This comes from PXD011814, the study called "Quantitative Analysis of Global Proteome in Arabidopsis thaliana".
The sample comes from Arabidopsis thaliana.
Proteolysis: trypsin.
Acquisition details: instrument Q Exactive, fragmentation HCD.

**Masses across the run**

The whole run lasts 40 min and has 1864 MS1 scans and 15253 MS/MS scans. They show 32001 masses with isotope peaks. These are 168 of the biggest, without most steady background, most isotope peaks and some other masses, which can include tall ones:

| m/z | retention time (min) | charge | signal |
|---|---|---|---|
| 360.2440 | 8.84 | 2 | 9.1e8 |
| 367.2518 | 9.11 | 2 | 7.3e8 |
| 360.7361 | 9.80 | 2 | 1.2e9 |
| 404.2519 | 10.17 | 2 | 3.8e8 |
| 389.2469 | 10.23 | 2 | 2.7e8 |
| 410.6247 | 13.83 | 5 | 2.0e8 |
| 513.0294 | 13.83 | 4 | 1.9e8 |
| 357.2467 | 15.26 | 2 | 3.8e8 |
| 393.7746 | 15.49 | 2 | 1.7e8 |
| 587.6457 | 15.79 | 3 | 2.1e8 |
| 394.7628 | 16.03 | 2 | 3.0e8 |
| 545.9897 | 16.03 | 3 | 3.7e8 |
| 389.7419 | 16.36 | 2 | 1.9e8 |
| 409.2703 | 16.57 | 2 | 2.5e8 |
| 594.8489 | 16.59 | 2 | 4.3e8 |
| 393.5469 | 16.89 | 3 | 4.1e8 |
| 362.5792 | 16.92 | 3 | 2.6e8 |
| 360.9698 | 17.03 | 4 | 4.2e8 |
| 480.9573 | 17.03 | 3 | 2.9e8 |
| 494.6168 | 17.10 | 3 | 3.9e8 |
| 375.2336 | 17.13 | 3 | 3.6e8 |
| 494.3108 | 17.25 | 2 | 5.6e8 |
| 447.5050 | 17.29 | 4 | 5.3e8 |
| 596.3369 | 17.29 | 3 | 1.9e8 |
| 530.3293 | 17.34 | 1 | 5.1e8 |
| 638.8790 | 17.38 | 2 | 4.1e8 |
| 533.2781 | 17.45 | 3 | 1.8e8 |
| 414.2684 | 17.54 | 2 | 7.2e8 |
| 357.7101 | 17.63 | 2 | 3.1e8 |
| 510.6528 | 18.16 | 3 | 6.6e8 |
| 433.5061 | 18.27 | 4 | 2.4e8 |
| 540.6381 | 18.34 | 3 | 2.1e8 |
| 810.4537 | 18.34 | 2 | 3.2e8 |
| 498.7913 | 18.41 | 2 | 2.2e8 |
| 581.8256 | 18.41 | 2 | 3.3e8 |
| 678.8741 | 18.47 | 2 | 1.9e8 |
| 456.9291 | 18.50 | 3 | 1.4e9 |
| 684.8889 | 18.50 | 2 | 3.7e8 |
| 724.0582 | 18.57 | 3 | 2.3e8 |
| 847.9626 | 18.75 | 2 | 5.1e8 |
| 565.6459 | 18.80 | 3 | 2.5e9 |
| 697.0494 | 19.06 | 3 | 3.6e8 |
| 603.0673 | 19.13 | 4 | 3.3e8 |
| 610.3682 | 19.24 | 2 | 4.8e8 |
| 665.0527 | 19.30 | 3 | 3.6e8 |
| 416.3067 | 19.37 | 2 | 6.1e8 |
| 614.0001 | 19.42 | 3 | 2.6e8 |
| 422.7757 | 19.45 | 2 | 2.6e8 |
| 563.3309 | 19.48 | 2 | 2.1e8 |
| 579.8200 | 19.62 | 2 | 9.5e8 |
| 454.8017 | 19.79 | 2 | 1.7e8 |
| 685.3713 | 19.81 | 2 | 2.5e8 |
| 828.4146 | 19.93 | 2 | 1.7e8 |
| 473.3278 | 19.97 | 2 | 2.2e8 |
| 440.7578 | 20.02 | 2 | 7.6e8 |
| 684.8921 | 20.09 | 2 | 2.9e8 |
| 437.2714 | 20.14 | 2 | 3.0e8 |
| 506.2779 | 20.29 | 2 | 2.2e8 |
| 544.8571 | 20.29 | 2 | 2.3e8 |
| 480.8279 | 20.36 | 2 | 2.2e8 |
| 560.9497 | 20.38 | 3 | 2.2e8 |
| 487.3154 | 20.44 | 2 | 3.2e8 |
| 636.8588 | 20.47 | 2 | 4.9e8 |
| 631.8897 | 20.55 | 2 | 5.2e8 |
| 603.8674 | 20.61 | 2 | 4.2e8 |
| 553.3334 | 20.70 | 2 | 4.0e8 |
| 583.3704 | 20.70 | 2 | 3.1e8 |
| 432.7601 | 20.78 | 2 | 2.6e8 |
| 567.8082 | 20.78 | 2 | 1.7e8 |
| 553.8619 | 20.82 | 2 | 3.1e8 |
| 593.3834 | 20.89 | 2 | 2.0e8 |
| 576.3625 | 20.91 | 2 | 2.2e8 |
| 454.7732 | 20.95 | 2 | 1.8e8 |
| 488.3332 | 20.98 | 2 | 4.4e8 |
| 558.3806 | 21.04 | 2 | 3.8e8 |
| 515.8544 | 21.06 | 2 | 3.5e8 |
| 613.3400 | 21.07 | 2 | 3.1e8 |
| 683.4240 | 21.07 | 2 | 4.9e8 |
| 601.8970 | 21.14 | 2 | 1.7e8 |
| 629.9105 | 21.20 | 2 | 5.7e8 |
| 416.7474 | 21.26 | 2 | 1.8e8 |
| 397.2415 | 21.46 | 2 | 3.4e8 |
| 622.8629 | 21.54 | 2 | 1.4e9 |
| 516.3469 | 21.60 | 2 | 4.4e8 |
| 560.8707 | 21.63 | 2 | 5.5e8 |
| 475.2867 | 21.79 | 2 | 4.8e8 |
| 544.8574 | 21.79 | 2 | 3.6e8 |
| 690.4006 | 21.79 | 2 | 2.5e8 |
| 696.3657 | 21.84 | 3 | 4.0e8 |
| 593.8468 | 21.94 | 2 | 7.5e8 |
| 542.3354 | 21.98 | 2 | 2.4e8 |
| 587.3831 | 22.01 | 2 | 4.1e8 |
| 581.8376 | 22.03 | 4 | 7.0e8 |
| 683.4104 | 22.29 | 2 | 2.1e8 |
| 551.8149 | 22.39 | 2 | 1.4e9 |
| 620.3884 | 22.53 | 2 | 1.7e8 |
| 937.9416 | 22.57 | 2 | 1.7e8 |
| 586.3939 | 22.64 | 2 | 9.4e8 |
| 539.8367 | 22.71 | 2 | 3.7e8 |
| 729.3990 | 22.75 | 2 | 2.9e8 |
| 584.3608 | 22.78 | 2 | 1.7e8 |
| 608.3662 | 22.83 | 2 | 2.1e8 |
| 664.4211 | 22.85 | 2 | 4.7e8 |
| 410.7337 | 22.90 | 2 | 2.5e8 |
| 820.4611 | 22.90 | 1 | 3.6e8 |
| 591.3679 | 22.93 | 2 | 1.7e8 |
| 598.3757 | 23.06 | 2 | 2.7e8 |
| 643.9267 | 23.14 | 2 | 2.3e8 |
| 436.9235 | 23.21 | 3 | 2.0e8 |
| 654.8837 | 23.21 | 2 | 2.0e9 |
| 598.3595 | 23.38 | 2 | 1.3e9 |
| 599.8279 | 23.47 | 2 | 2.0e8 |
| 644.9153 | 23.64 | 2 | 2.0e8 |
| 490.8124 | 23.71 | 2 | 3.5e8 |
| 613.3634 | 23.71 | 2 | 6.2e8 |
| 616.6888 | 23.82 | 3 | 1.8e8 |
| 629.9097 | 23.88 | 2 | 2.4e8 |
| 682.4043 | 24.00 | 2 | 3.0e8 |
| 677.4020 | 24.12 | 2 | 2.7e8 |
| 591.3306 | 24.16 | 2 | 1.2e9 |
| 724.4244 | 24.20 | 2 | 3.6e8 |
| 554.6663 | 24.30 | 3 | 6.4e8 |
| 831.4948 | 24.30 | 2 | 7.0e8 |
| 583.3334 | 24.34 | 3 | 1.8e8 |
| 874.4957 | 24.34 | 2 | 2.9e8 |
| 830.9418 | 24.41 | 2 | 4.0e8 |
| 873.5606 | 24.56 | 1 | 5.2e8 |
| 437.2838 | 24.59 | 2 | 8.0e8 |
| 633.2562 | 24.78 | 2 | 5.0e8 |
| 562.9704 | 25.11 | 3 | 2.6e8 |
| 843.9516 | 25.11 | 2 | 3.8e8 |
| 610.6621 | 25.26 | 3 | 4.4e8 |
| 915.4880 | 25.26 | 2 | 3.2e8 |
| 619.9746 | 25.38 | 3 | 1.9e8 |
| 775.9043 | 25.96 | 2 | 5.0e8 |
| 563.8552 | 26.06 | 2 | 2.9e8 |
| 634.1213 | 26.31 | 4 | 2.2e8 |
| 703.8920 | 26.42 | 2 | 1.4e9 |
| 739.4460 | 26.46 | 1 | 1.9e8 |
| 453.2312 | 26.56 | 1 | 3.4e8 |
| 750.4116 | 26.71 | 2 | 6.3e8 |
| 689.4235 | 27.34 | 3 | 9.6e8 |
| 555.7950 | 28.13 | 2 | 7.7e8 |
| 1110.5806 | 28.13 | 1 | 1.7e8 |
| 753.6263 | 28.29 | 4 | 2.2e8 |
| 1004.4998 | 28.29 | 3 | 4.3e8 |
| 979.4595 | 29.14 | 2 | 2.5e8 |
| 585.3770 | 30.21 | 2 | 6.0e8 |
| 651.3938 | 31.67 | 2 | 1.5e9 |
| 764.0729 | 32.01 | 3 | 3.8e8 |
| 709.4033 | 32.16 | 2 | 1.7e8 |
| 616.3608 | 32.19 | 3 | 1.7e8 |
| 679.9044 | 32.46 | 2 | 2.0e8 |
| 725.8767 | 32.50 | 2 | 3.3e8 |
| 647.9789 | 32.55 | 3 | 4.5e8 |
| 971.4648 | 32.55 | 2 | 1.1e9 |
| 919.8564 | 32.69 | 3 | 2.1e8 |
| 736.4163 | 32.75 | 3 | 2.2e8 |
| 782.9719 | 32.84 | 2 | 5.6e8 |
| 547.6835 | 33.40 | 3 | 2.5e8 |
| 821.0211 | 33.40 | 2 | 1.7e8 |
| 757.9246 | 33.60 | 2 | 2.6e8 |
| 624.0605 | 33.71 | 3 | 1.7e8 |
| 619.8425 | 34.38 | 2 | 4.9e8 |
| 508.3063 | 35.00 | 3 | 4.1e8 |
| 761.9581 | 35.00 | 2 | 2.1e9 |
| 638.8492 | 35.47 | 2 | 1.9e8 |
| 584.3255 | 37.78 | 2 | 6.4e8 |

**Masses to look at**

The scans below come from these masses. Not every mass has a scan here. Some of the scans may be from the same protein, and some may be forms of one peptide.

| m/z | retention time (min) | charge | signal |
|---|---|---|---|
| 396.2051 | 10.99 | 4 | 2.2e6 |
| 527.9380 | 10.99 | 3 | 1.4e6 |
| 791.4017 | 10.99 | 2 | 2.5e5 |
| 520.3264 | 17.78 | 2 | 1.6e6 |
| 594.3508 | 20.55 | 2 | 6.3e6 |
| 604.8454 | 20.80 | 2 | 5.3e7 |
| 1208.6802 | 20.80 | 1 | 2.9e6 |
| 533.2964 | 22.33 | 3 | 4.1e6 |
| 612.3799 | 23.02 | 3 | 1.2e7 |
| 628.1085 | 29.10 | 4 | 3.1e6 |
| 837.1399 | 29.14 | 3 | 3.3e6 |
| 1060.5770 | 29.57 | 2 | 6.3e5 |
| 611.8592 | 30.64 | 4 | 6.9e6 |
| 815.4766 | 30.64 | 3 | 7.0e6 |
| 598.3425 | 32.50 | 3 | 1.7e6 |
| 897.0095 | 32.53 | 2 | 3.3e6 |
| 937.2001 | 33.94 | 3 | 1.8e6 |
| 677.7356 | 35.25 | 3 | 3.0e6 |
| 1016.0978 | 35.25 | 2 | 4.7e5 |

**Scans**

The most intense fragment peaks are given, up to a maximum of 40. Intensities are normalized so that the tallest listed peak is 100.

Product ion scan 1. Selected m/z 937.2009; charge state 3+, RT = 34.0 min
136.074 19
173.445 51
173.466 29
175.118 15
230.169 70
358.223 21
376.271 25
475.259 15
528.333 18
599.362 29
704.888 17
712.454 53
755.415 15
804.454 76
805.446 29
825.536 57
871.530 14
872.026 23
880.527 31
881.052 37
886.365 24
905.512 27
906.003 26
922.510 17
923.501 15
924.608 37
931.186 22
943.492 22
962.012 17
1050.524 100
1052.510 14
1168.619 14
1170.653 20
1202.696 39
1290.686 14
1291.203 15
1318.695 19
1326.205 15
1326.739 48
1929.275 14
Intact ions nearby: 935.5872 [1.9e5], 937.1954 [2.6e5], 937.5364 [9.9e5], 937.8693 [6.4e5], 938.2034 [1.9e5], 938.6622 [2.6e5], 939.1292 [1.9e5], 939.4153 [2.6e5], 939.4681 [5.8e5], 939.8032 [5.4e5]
Peptide: (+229.16)-GALGALLVYDVTK(+229.16)PTTFENVSR
Match probability: 0.90
Peak assignments:
136.074 19 immonium Y
173.445 51 n/a
173.466 29 n/a
175.118 15 y1
230.169 70 intact tag
358.223 21 b2
376.271 25 n/a
475.259 15 y4
528.333 18 b4
599.362 29 b5
704.888 17 n/a
712.454 53 b6
755.415 15 n/a
804.454 76 y12^2
805.446 29 n/a
825.536 57 b7
871.530 14 b13-H2O^2
872.026 23 b13-NH3^2
880.527 31 b13^2
881.052 37 n/a
886.365 24 n/a
905.512 27 n/a
906.003 26 n/a
922.510 17 n/a
923.501 15 n/a
924.608 37 b8
931.186 22 precursor-H2O^3
943.492 22 y14^2
962.012 17 n/a
1050.524 100 y9
1052.510 14 n/a
1168.619 14 n/a
1170.653 20 n/a
1202.696 39 b10
1290.686 14 n/a
1291.203 15 n/a
1318.695 19 n/a
1326.205 15 n/a
1326.739 48 n/a
1929.275 14 n/a

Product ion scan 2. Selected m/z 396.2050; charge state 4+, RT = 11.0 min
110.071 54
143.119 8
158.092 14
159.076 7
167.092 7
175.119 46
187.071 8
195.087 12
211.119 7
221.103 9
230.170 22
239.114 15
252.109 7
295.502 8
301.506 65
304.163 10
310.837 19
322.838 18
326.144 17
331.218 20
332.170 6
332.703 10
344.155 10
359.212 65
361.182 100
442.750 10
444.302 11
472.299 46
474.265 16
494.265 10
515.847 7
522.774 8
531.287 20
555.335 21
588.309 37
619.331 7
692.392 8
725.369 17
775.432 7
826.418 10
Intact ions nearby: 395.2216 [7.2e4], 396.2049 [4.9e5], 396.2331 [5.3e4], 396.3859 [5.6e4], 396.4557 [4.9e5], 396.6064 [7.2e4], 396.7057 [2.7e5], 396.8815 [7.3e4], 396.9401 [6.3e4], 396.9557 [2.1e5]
Peptide: (+229.16)-ELM(+15.99)HTHGGLGER
Match probability: 0.99
Peak assignments:
110.071 54 immonium H
143.119 8 n/a
158.092 14 y1-NH3
159.076 7 int GE-CO
167.092 7 int HG-CO
175.119 46 y1
187.071 8 int GE
195.087 12 int HG
211.119 7 int HT-CO
221.103 9 int HT-H2O
230.170 22 intact tag
239.114 15 int HT
252.109 7 int HGG
295.502 8 n/a
301.506 65 n/a
304.163 10 y2
310.837 19 n/a
322.838 18 n/a
326.144 17 n/a
331.218 20 a1
332.170 6 b6^3
332.703 10 n/a
344.155 10 y3-NH3
359.212 65 b1
361.182 100 y3
442.750 10 n/a
444.302 11 a2
472.299 46 b2
474.265 16 y4
494.265 10 n/a
515.847 7 n/a
522.774 8 n/a
531.287 20 y5
555.335 21 b3-CH4SO
588.309 37 y6
619.331 7 b3
692.392 8 b4-CH4SO
725.369 17 y7
775.432 7 n/a
826.418 10 y8

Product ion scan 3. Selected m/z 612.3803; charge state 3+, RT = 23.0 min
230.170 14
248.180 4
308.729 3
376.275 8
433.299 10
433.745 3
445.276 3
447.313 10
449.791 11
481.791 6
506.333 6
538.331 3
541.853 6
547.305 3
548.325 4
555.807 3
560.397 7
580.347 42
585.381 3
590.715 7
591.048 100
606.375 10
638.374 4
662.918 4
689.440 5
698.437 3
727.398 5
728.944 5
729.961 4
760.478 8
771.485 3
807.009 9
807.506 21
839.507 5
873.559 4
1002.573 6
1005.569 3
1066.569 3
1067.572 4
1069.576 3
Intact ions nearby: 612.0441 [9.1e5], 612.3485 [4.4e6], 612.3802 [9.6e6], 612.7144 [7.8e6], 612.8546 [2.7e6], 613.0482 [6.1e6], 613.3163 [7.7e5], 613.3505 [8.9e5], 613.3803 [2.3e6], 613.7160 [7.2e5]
Peptide: (+229.16)-M(+15.99)K(+229.16)VEIAELAK(+229.16)
Match probability: 0.99
Peak assignments:
230.170 14 intact tag
248.180 4 n/a
308.729 3 n/a
376.275 8 y1
433.299 10 n/a
433.745 3 n/a
445.276 3 n/a
447.313 10 y2
449.791 11 n/a
481.791 6 b4^2
506.333 6 n/a
538.331 3 b5^2
541.853 6 n/a
547.305 3 n/a
548.325 4 n/a
555.807 3 n/a
560.397 7 y3
580.347 42 n/a
585.381 3 n/a
590.715 7 n/a
591.048 100 precursor-CH4SO^3
606.375 10 precursor-H2O^3
638.374 4 b7^2
662.918 4 n/a
689.440 5 y4
698.437 3 n/a
727.398 5 n/a
728.944 5 n/a
729.961 4 n/a
760.478 8 y5
771.485 3 n/a
807.009 9 n/a
807.506 21 n/a
839.507 5 n/a
873.559 4 y6
1002.573 6 n/a
1005.569 3 n/a
1066.569 3 n/a
1067.572 4 n/a
1069.576 3 n/a

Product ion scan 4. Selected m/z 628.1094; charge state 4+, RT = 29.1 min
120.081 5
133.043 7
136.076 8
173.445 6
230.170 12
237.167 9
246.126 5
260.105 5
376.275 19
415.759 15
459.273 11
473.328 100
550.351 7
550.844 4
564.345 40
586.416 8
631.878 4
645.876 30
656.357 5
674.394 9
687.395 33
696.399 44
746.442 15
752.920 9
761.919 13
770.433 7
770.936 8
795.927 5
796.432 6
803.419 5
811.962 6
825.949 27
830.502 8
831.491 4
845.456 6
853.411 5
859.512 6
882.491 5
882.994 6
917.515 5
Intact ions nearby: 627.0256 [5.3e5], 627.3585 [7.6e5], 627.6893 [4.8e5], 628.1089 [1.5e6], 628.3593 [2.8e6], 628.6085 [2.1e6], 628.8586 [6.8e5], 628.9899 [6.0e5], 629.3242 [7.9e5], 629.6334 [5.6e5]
Peptide: (+229.16)-GK(+229.16)ADSPIYTMQIC(+57.02)IPK(+229.16)
Match probability: 0.99
Peak assignments:
120.081 5 n/a
133.043 7 immonium C(cam)
136.076 8 immonium Y
173.445 6 n/a
230.170 12 intact tag
237.167 9 y2^2
246.126 5 n/a
260.105 5 int MQ
376.275 19 y1
415.759 15 b4^2
459.273 11 b5^2
473.328 100 y2
550.351 7 n/a
550.844 4 n/a
564.345 40 b7^2
586.416 8 y3
631.878 4 n/a
645.876 30 b8^2
656.357 5 n/a
674.394 9 n/a
687.395 33 b9-H2O^2
696.399 44 b9^2
746.442 15 y4
752.920 9 b10-H2O^2
761.919 13 b10^2
770.433 7 n/a
770.936 8 n/a
795.927 5 n/a
796.432 6 n/a
803.419 5 n/a
811.962 6 n/a
825.949 27 b11^2
830.502 8 n/a
831.491 4 n/a
845.456 6 n/a
853.411 5 n/a
859.512 6 n/a
882.491 5 b12^2
882.994 6 b12^2 13C
917.515 5 n/a

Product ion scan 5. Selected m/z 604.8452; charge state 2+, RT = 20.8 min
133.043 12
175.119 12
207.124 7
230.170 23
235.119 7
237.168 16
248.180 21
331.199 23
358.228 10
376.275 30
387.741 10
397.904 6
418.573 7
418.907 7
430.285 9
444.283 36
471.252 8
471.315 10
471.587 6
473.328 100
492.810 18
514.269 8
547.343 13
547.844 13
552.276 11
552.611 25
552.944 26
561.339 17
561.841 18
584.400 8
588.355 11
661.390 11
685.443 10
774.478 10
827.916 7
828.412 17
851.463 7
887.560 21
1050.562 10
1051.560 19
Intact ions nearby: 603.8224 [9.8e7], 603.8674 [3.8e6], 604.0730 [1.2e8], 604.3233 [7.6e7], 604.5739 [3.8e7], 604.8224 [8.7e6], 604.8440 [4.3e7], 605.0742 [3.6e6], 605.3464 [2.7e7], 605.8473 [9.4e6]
Peptide: (+229.16)-QILTYGER
Match probability: 0.90
Peak assignments:
133.043 12 n/a
175.119 12 y1
207.124 7 n/a
230.170 23 intact tag
235.119 7 n/a
237.168 16 n/a
248.180 21 n/a
331.199 23 n/a
358.228 10 b1
376.275 30 n/a
387.741 10 n/a
397.904 6 n/a
418.573 7 n/a
418.907 7 n/a
430.285 9 n/a
444.283 36 n/a
471.252 8 n/a
471.315 10 b2
471.587 6 n/a
473.328 100 n/a
492.810 18 n/a
514.269 8 n/a
547.343 13 n/a
547.844 13 n/a
552.276 11 n/a
552.611 25 n/a
552.944 26 n/a
561.339 17 n/a
561.841 18 n/a
584.400 8 b3
588.355 11 n/a
661.390 11 n/a
685.443 10 b4
774.478 10 n/a
827.916 7 n/a
828.412 17 n/a
851.463 7 y7
887.560 21 n/a
1050.562 10 n/a
1051.560 19 n/a

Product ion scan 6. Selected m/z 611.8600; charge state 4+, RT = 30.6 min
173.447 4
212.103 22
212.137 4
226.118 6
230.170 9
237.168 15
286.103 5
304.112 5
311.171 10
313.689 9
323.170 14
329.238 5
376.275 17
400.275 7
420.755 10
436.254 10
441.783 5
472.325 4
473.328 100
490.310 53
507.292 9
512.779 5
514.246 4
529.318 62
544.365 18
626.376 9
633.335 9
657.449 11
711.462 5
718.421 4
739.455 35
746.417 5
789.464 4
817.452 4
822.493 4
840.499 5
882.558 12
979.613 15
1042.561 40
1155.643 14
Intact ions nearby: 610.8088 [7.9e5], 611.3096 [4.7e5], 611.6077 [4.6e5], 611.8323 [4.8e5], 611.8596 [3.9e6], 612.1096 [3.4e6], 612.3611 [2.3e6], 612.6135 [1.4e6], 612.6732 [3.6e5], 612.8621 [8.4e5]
Peptide: (+229.16)-VAEPLTSDLPNVPPQLAPK(+229.16)
Match probability: 0.99
Peak assignments:
173.447 4 n/a
212.103 22 int PN
212.137 4 n/a
226.118 6 int PQ
230.170 9 intact tag
237.168 15 y2^2
286.103 5 int TSD-H2O
304.112 5 int TSD
311.171 10 int PNV
313.689 9 n/a
323.170 14 int PPQ
329.238 5 b1
376.275 17 y1
400.275 7 b2
420.755 10 n/a
436.254 10 int PPQL
441.783 5 y6^2
472.325 4 n/a
473.328 100 y2
490.310 53 y7^2
507.292 9 int PPQLA
512.779 5 n/a
514.246 4 int PLTSD
529.318 62 b3
544.365 18 y3
626.376 9 b4
633.335 9 int PNVPPQ
657.449 11 y4
711.462 5 a5
718.421 4 n/a
739.455 35 b5
746.417 5 n/a
789.464 4 n/a
817.452 4 n/a
822.493 4 b6-H2O
840.499 5 b6
882.558 12 y6
979.613 15 y7
1042.561 40 b8
1155.643 14 b9

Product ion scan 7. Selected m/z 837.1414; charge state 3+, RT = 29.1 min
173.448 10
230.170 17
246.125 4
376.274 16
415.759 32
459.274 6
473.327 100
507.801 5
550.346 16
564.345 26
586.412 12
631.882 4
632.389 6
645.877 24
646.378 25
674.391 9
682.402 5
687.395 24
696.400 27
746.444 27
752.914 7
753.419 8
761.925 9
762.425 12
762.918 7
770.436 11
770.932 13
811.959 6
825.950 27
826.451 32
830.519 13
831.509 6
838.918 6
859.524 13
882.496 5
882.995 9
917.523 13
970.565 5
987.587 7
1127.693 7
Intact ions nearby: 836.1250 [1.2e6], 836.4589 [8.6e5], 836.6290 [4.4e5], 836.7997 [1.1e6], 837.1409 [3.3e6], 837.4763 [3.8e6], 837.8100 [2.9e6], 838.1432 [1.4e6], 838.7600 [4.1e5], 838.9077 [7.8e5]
Same neutral mass as scan 4, at another charge and at about the same time. The peaks in common include that scan's b9^2, b10^2, b11^2, b12^2, y1, y2, y3 and y4.
Peptide: (+229.16)-GK(+229.16)ADSPIYTMQIC(+57.02)IPK(+229.16)
Match probability: 0.99
Peak assignments:
173.448 10 n/a
230.170 17 intact tag
246.125 4 n/a
376.274 16 y1
415.759 32 b4^2
459.274 6 b5^2
473.327 100 y2
507.801 5 b6^2
550.346 16 n/a
564.345 26 b7^2
586.412 12 y3
631.882 4 n/a
632.389 6 n/a
645.877 24 b8^2
646.378 25 b8^2 13C
674.391 9 n/a
682.402 5 n/a
687.395 24 b9-H2O^2
696.400 27 b9^2
746.444 27 y4
752.914 7 b10-H2O^2
753.419 8 b10-NH3^2
761.925 9 b10^2
762.425 12 b10^2 13C
762.918 7 n/a
770.436 11 n/a
770.932 13 n/a
811.959 6 n/a
825.950 27 b11^2
826.451 32 b11^2 13C
830.519 13 b4
831.509 6 n/a
838.918 6 n/a
859.524 13 y5
882.496 5 b12^2
882.995 9 b12^2 13C
917.523 13 n/a
970.565 5 y6-NH3
987.587 7 y6
1127.693 7 b7

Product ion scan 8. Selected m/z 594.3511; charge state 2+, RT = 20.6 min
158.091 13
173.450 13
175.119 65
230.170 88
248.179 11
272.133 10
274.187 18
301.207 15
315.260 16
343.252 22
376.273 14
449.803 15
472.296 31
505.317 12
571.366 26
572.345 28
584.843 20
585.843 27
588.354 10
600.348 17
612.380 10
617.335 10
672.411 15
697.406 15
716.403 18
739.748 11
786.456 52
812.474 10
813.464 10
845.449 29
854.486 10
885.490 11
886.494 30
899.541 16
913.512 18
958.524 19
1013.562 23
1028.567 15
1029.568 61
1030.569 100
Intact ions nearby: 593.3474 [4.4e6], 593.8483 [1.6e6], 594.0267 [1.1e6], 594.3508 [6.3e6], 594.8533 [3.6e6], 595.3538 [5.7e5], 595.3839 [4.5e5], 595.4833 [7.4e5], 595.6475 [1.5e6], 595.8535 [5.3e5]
Peptide: (+229.16)-IEVTNLNR
Match probability: 0.99
Peak assignments:
158.091 13 y1-NH3
173.450 13 n/a
175.119 65 y1
230.170 88 intact tag
248.179 11 n/a
272.133 10 y2-NH3
274.187 18 n/a
301.207 15 n/a
315.260 16 a1
343.252 22 b1
376.273 14 n/a
449.803 15 n/a
472.296 31 b2
505.317 12 n/a
571.366 26 b3
572.345 28 n/a
584.843 20 n/a
585.843 27 precursor-NH3^2
588.354 10 n/a
600.348 17 n/a
612.380 10 n/a
617.335 10 y5
672.411 15 b4
697.406 15 n/a
716.403 18 y6
739.748 11 n/a
786.456 52 b5
812.474 10 n/a
813.464 10 n/a
845.449 29 y7
854.486 10 n/a
885.490 11 n/a
886.494 30 n/a
899.541 16 b6
913.512 18 n/a
958.524 19 n/a
1013.562 23 n/a
1028.567 15 n/a
1029.568 61 n/a
1030.569 100 n/a

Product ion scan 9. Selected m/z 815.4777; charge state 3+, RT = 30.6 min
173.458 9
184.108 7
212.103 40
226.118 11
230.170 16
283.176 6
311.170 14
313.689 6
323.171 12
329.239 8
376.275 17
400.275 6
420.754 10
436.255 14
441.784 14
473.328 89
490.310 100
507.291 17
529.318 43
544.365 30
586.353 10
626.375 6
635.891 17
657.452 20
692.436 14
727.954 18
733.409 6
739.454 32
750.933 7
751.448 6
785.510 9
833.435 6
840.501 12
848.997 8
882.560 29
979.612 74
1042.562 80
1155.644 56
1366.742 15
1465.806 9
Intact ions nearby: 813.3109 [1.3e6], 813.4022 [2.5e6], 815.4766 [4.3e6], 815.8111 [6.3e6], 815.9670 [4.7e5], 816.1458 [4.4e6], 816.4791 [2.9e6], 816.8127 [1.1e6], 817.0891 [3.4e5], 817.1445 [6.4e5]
Same neutral mass as scan 6, in a different charge state and at about the same time. Recurring here: scan 6's y1, y2, y3, y4, y6, y6^2, y7 and y7^2.
Peptide: (+229.16)-VAEPLTSDLPNVPPQLAPK(+229.16)
Match probability: 0.99
Peak assignments:
173.458 9 n/a
184.108 7 int PN-CO
212.103 40 int PN
226.118 11 int PQ
230.170 16 intact tag
283.176 6 n/a
311.170 14 int PNV
313.689 6 n/a
323.171 12 int PPQ
329.239 8 b1
376.275 17 y1
400.275 6 b2
420.754 10 n/a
436.255 14 int PPQL
441.784 14 y6^2
473.328 89 y2
490.310 100 y7^2
507.291 17 int PPQLA
529.318 43 b3
544.365 30 y3
586.353 10 n/a
626.375 6 b4
635.891 17 n/a
657.452 20 y4
692.436 14 n/a
727.954 18 n/a
733.409 6 n/a
739.454 32 b5
750.933 7 y12-NH3^2
751.448 6 n/a
785.510 9 y5
833.435 6 n/a
840.501 12 b6
848.997 8 n/a
882.560 29 y6
979.612 74 y7
1042.562 80 b8
1155.644 56 b9
1366.742 15 b11
1465.806 9 b12

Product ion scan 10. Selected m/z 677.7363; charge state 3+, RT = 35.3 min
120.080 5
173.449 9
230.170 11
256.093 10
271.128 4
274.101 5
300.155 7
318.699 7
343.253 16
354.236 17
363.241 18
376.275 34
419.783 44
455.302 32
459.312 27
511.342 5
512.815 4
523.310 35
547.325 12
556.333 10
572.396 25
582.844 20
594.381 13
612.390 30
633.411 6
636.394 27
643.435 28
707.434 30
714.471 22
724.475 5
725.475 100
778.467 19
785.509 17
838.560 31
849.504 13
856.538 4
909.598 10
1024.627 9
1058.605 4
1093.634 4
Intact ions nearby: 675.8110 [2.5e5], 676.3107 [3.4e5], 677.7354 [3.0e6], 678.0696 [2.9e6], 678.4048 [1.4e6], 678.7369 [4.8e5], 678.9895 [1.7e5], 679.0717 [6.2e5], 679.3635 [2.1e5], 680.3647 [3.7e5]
Peptide: (+229.16)-IPATLIADSAAAALM(+15.99)K(+229.16)
Match probability: 0.99
Peak assignments:
120.080 5 n/a
173.449 9 n/a
230.170 11 intact tag
256.093 10 int ADS-H2O
271.128 4 n/a
274.101 5 int ADS
300.155 7 int IAD
318.699 7 y3^2
343.253 16 b1
354.236 17 n/a
363.241 18 n/a
376.275 34 y1
419.783 44 n/a
455.302 32 n/a
459.312 27 y2-CH4SO
511.342 5 b3
512.815 4 n/a
523.310 35 y2
547.325 12 n/a
556.333 10 n/a
572.396 25 y3-CH4SO
582.844 20 n/a
594.381 13 b4-H2O
612.390 30 b4
633.411 6 n/a
636.394 27 y3
643.435 28 y4-CH4SO
707.434 30 y4
714.471 22 y5-CH4SO
724.475 5 n/a
725.475 100 b5
778.467 19 y5
785.509 17 y6-CH4SO
838.560 31 b6
849.504 13 y6
856.538 4 y7-CH4SO
909.598 10 b7
1024.627 9 b8
1058.605 4 y9-CH4SO
1093.634 4 b9-H2O

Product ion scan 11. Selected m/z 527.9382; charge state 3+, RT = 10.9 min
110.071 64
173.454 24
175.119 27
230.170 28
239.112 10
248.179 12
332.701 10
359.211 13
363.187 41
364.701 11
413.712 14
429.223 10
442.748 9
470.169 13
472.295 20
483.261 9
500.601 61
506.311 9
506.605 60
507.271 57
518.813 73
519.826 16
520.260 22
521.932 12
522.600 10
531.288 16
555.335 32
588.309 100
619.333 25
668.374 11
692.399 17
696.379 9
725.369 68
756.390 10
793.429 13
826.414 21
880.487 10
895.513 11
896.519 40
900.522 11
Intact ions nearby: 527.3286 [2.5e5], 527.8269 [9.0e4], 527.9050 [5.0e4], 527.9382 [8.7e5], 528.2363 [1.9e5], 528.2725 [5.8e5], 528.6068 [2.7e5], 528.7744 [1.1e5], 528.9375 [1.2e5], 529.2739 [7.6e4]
The same neutral mass as scan 2, in a different charge state and at about the same time. Shared peaks include scan 2's b1, b2, b3, y1, y5, y6, y7 and y8.
Peptide: (+229.16)-ELM(+15.99)HTHGGLGER
Match probability: 0.99
Peak assignments:
110.071 64 immonium H
173.454 24 n/a
175.119 27 y1
230.170 28 intact tag
239.112 10 int HT
248.179 12 n/a
332.701 10 n/a
359.211 13 b1
363.187 41 y7^2
364.701 11 n/a
413.712 14 y8^2
429.223 10 b5^2
442.748 9 n/a
470.169 13 n/a
472.295 20 b2
483.261 9 n/a
500.601 61 n/a
506.311 9 n/a
506.605 60 precursor-CH4SO^3
507.271 57 n/a
518.813 73 n/a
519.826 16 n/a
520.260 22 n/a
521.932 12 precursor-H2O^3
522.600 10 n/a
531.288 16 y5
555.335 32 b3-CH4SO
588.309 100 y6
619.333 25 b3
668.374 11 n/a
692.399 17 n/a
696.379 9 n/a
725.369 68 y7
756.390 10 b4
793.429 13 n/a
826.414 21 y8
880.487 10 n/a
895.513 11 n/a
896.519 40 n/a
900.522 11 n/a

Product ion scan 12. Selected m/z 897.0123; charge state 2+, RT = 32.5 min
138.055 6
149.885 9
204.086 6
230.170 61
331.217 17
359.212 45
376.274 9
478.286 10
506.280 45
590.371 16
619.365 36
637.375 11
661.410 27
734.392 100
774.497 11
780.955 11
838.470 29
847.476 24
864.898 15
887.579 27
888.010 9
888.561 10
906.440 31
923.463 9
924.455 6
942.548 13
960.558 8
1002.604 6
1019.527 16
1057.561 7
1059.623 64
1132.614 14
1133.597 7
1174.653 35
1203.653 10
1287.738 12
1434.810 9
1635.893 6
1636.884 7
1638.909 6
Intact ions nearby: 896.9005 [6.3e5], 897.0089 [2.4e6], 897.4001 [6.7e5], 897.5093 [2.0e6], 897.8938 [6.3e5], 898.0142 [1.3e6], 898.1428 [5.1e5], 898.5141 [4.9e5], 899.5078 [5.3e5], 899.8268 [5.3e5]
Peptide: (+229.16)-EFLN(+0.98)GDLIAK(+229.16)DV
Match probability: 0.99
Peak assignments:
138.055 6 n/a
149.885 9 n/a
204.086 6 n/a
230.170 61 intact tag
331.217 17 a1
359.212 45 b1
376.274 9 n/a
478.286 10 a2
506.280 45 b2
590.371 16 y3
619.365 36 b3
637.375 11 n/a
661.410 27 y4
734.392 100 b4
774.497 11 y5
780.955 11 b10^2
838.470 29 b11^2
847.476 24 n/a
864.898 15 n/a
887.579 27 y6
888.010 9 precursor-H2O^2
888.561 10 n/a
906.440 31 b6
923.463 9 n/a
924.455 6 n/a
942.548 13 n/a
960.558 8 n/a
1002.604 6 y7
1019.527 16 b7
1057.561 7 n/a
1059.623 64 y8
1132.614 14 b8
1133.597 7 n/a
1174.653 35 y9
1203.653 10 b9
1287.738 12 y10
1434.810 9 y11
1635.893 6 n/a
1636.884 7 n/a
1638.909 6 n/a

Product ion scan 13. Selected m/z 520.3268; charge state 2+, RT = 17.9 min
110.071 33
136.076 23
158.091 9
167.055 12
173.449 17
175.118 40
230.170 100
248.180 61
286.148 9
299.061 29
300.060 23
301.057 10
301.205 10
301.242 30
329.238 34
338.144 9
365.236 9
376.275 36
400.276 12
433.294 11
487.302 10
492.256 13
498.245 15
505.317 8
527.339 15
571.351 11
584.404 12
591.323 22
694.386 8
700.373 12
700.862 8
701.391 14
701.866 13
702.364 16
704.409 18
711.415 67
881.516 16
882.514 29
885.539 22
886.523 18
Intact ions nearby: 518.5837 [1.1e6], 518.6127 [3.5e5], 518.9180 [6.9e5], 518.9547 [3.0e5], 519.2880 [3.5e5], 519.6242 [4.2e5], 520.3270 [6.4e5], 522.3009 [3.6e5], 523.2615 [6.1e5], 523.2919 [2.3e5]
Peptide: (+229.16)-VPTPIQR
Match probability: 0.75
Peak assignments:
110.071 33 n/a
136.076 23 n/a
158.091 9 y1-NH3
167.055 12 n/a
173.449 17 n/a
175.118 40 y1
230.170 100 intact tag
248.180 61 n/a
286.148 9 y2-NH3
299.061 29 n/a
300.060 23 n/a
301.057 10 n/a
301.205 10 n/a
301.242 30 a1
329.238 34 b1
338.144 9 n/a
365.236 9 n/a
376.275 36 n/a
400.276 12 n/a
433.294 11 n/a
487.302 10 n/a
492.256 13 n/a
498.245 15 n/a
505.317 8 n/a
527.339 15 b3
571.351 11 n/a
584.404 12 n/a
591.323 22 n/a
694.386 8 y6-NH3
700.373 12 n/a
700.862 8 n/a
701.391 14 n/a
701.866 13 n/a
702.364 16 n/a
704.409 18 n/a
711.415 67 y6
881.516 16 n/a
882.514 29 n/a
885.539 22 n/a
886.523 18 n/a

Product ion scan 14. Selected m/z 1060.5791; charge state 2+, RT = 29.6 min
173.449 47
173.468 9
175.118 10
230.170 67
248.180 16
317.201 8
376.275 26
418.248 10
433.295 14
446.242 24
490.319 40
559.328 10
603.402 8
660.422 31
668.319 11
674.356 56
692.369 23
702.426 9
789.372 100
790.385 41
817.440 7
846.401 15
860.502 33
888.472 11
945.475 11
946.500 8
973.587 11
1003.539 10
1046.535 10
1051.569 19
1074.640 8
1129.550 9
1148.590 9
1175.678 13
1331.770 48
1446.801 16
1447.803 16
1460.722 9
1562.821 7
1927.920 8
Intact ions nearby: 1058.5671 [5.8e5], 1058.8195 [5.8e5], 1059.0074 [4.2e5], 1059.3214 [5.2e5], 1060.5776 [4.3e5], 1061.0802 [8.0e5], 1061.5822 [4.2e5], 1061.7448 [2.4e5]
Peptide: (+229.16)-SELDN(+0.98)GVTTIAEGIGGK(+229.16)
Match probability: 0.99
Peak assignments:
173.449 47 n/a
173.468 9 n/a
175.118 10 n/a
230.170 67 intact tag
248.180 16 n/a
317.201 8 b1
376.275 26 y1
418.248 10 a2
433.295 14 y2
446.242 24 b2
490.319 40 y3
559.328 10 b3
603.402 8 y4
660.422 31 y5
668.319 11 n/a
674.356 56 b4
692.369 23 n/a
702.426 9 n/a
789.372 100 b5
790.385 41 n/a
817.440 7 n/a
846.401 15 b6
860.502 33 y7
888.472 11 n/a
945.475 11 b7
946.500 8 n/a
973.587 11 y8
1003.539 10 n/a
1046.535 10 n/a
1051.569 19 precursor-H2O^2
1074.640 8 y9
1129.550 9 b9-H2O
1148.590 9 n/a
1175.678 13 y10
1331.770 48 y12
1446.801 16 y13
1447.803 16 y13 13C
1460.722 9 b12
1562.821 7 n/a
1927.920 8 n/a

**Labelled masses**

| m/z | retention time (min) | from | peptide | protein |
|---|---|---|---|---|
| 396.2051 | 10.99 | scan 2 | (+229.16)-ELM(+15.99)HTHGGLGER | At2g05830 |
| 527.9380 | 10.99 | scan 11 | (+229.16)-ELM(+15.99)HTHGGLGER | At2g05830 |
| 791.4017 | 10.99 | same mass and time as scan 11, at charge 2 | (+229.16)-ELM(+15.99)HTHGGLGER | At2g05830 |
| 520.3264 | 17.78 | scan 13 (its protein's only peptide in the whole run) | (+229.16)-VPTPIQR (uncertain) | RH29, if the peptide is right (rests on one peptide) |
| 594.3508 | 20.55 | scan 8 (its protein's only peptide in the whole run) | (+229.16)-IEVTNLNR | ECR1 (rests on one peptide) |
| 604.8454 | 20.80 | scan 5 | (+229.16)-QILTYGER | MPPalpha1 (or a close relative) |
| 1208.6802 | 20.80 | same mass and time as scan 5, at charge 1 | (+229.16)-QILTYGER | MPPalpha1 (or a close relative) |
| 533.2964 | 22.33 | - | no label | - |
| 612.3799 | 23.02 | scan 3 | (+229.16)-M(+15.99)K(+229.16)VEIAELAK(+229.16) | MPPalpha1 |
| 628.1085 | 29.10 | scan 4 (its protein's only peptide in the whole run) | (+229.16)-GK(+229.16)ADSPIYTMQIC(+57.02)IPK(+229.16) | PIFI (rests on one peptide) |
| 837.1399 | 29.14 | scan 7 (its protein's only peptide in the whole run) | (+229.16)-GK(+229.16)ADSPIYTMQIC(+57.02)IPK(+229.16) | PIFI (rests on one peptide) |
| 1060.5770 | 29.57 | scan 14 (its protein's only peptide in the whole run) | (+229.16)-SELDN(+0.98)GVTTIAEGIGGK(+229.16) | DCI1 (rests on one peptide) |
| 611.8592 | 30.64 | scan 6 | (+229.16)-VAEPLTSDLPNVPPQLAPK(+229.16) | MPPalpha1 |
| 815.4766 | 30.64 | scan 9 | (+229.16)-VAEPLTSDLPNVPPQLAPK(+229.16) | MPPalpha1 |
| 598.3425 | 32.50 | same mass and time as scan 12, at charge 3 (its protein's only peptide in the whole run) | (+229.16)-EFLN(+0.98)GDLIAK(+229.16)DV | PSAF (rests on one peptide) |
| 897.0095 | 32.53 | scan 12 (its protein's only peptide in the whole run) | (+229.16)-EFLN(+0.98)GDLIAK(+229.16)DV | PSAF (rests on one peptide) |
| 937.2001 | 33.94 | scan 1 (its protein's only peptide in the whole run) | (+229.16)-GALGALLVYDVTK(+229.16)PTTFENVSR | RABA2A (rests on one peptide) |
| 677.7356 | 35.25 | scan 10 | (+229.16)-IPATLIADSAAAALM(+15.99)K(+229.16) | At2g05830 |
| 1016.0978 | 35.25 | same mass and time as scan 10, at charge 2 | (+229.16)-IPATLIADSAAAALM(+15.99)K(+229.16) | At2g05830 |

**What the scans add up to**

- Scans 2, 10 and 11: 2 peptides of Methylthioribose-1-phosphate isomerase (At2g05830, Q9ZUG4). These scans cover residues 226-241 and 309-320 of its 374 residues.
- Scans 3, 5, 6 and 9: 3 peptides of Probable mitochondrial-processing peptidase subunit alpha-1, mitochondrial (MPPalpha1, Q9ZU25). These scans cover residues 198-207, 273-291 and 444-451 of its 503 residues. 1 of the peptides could also come from a close relative.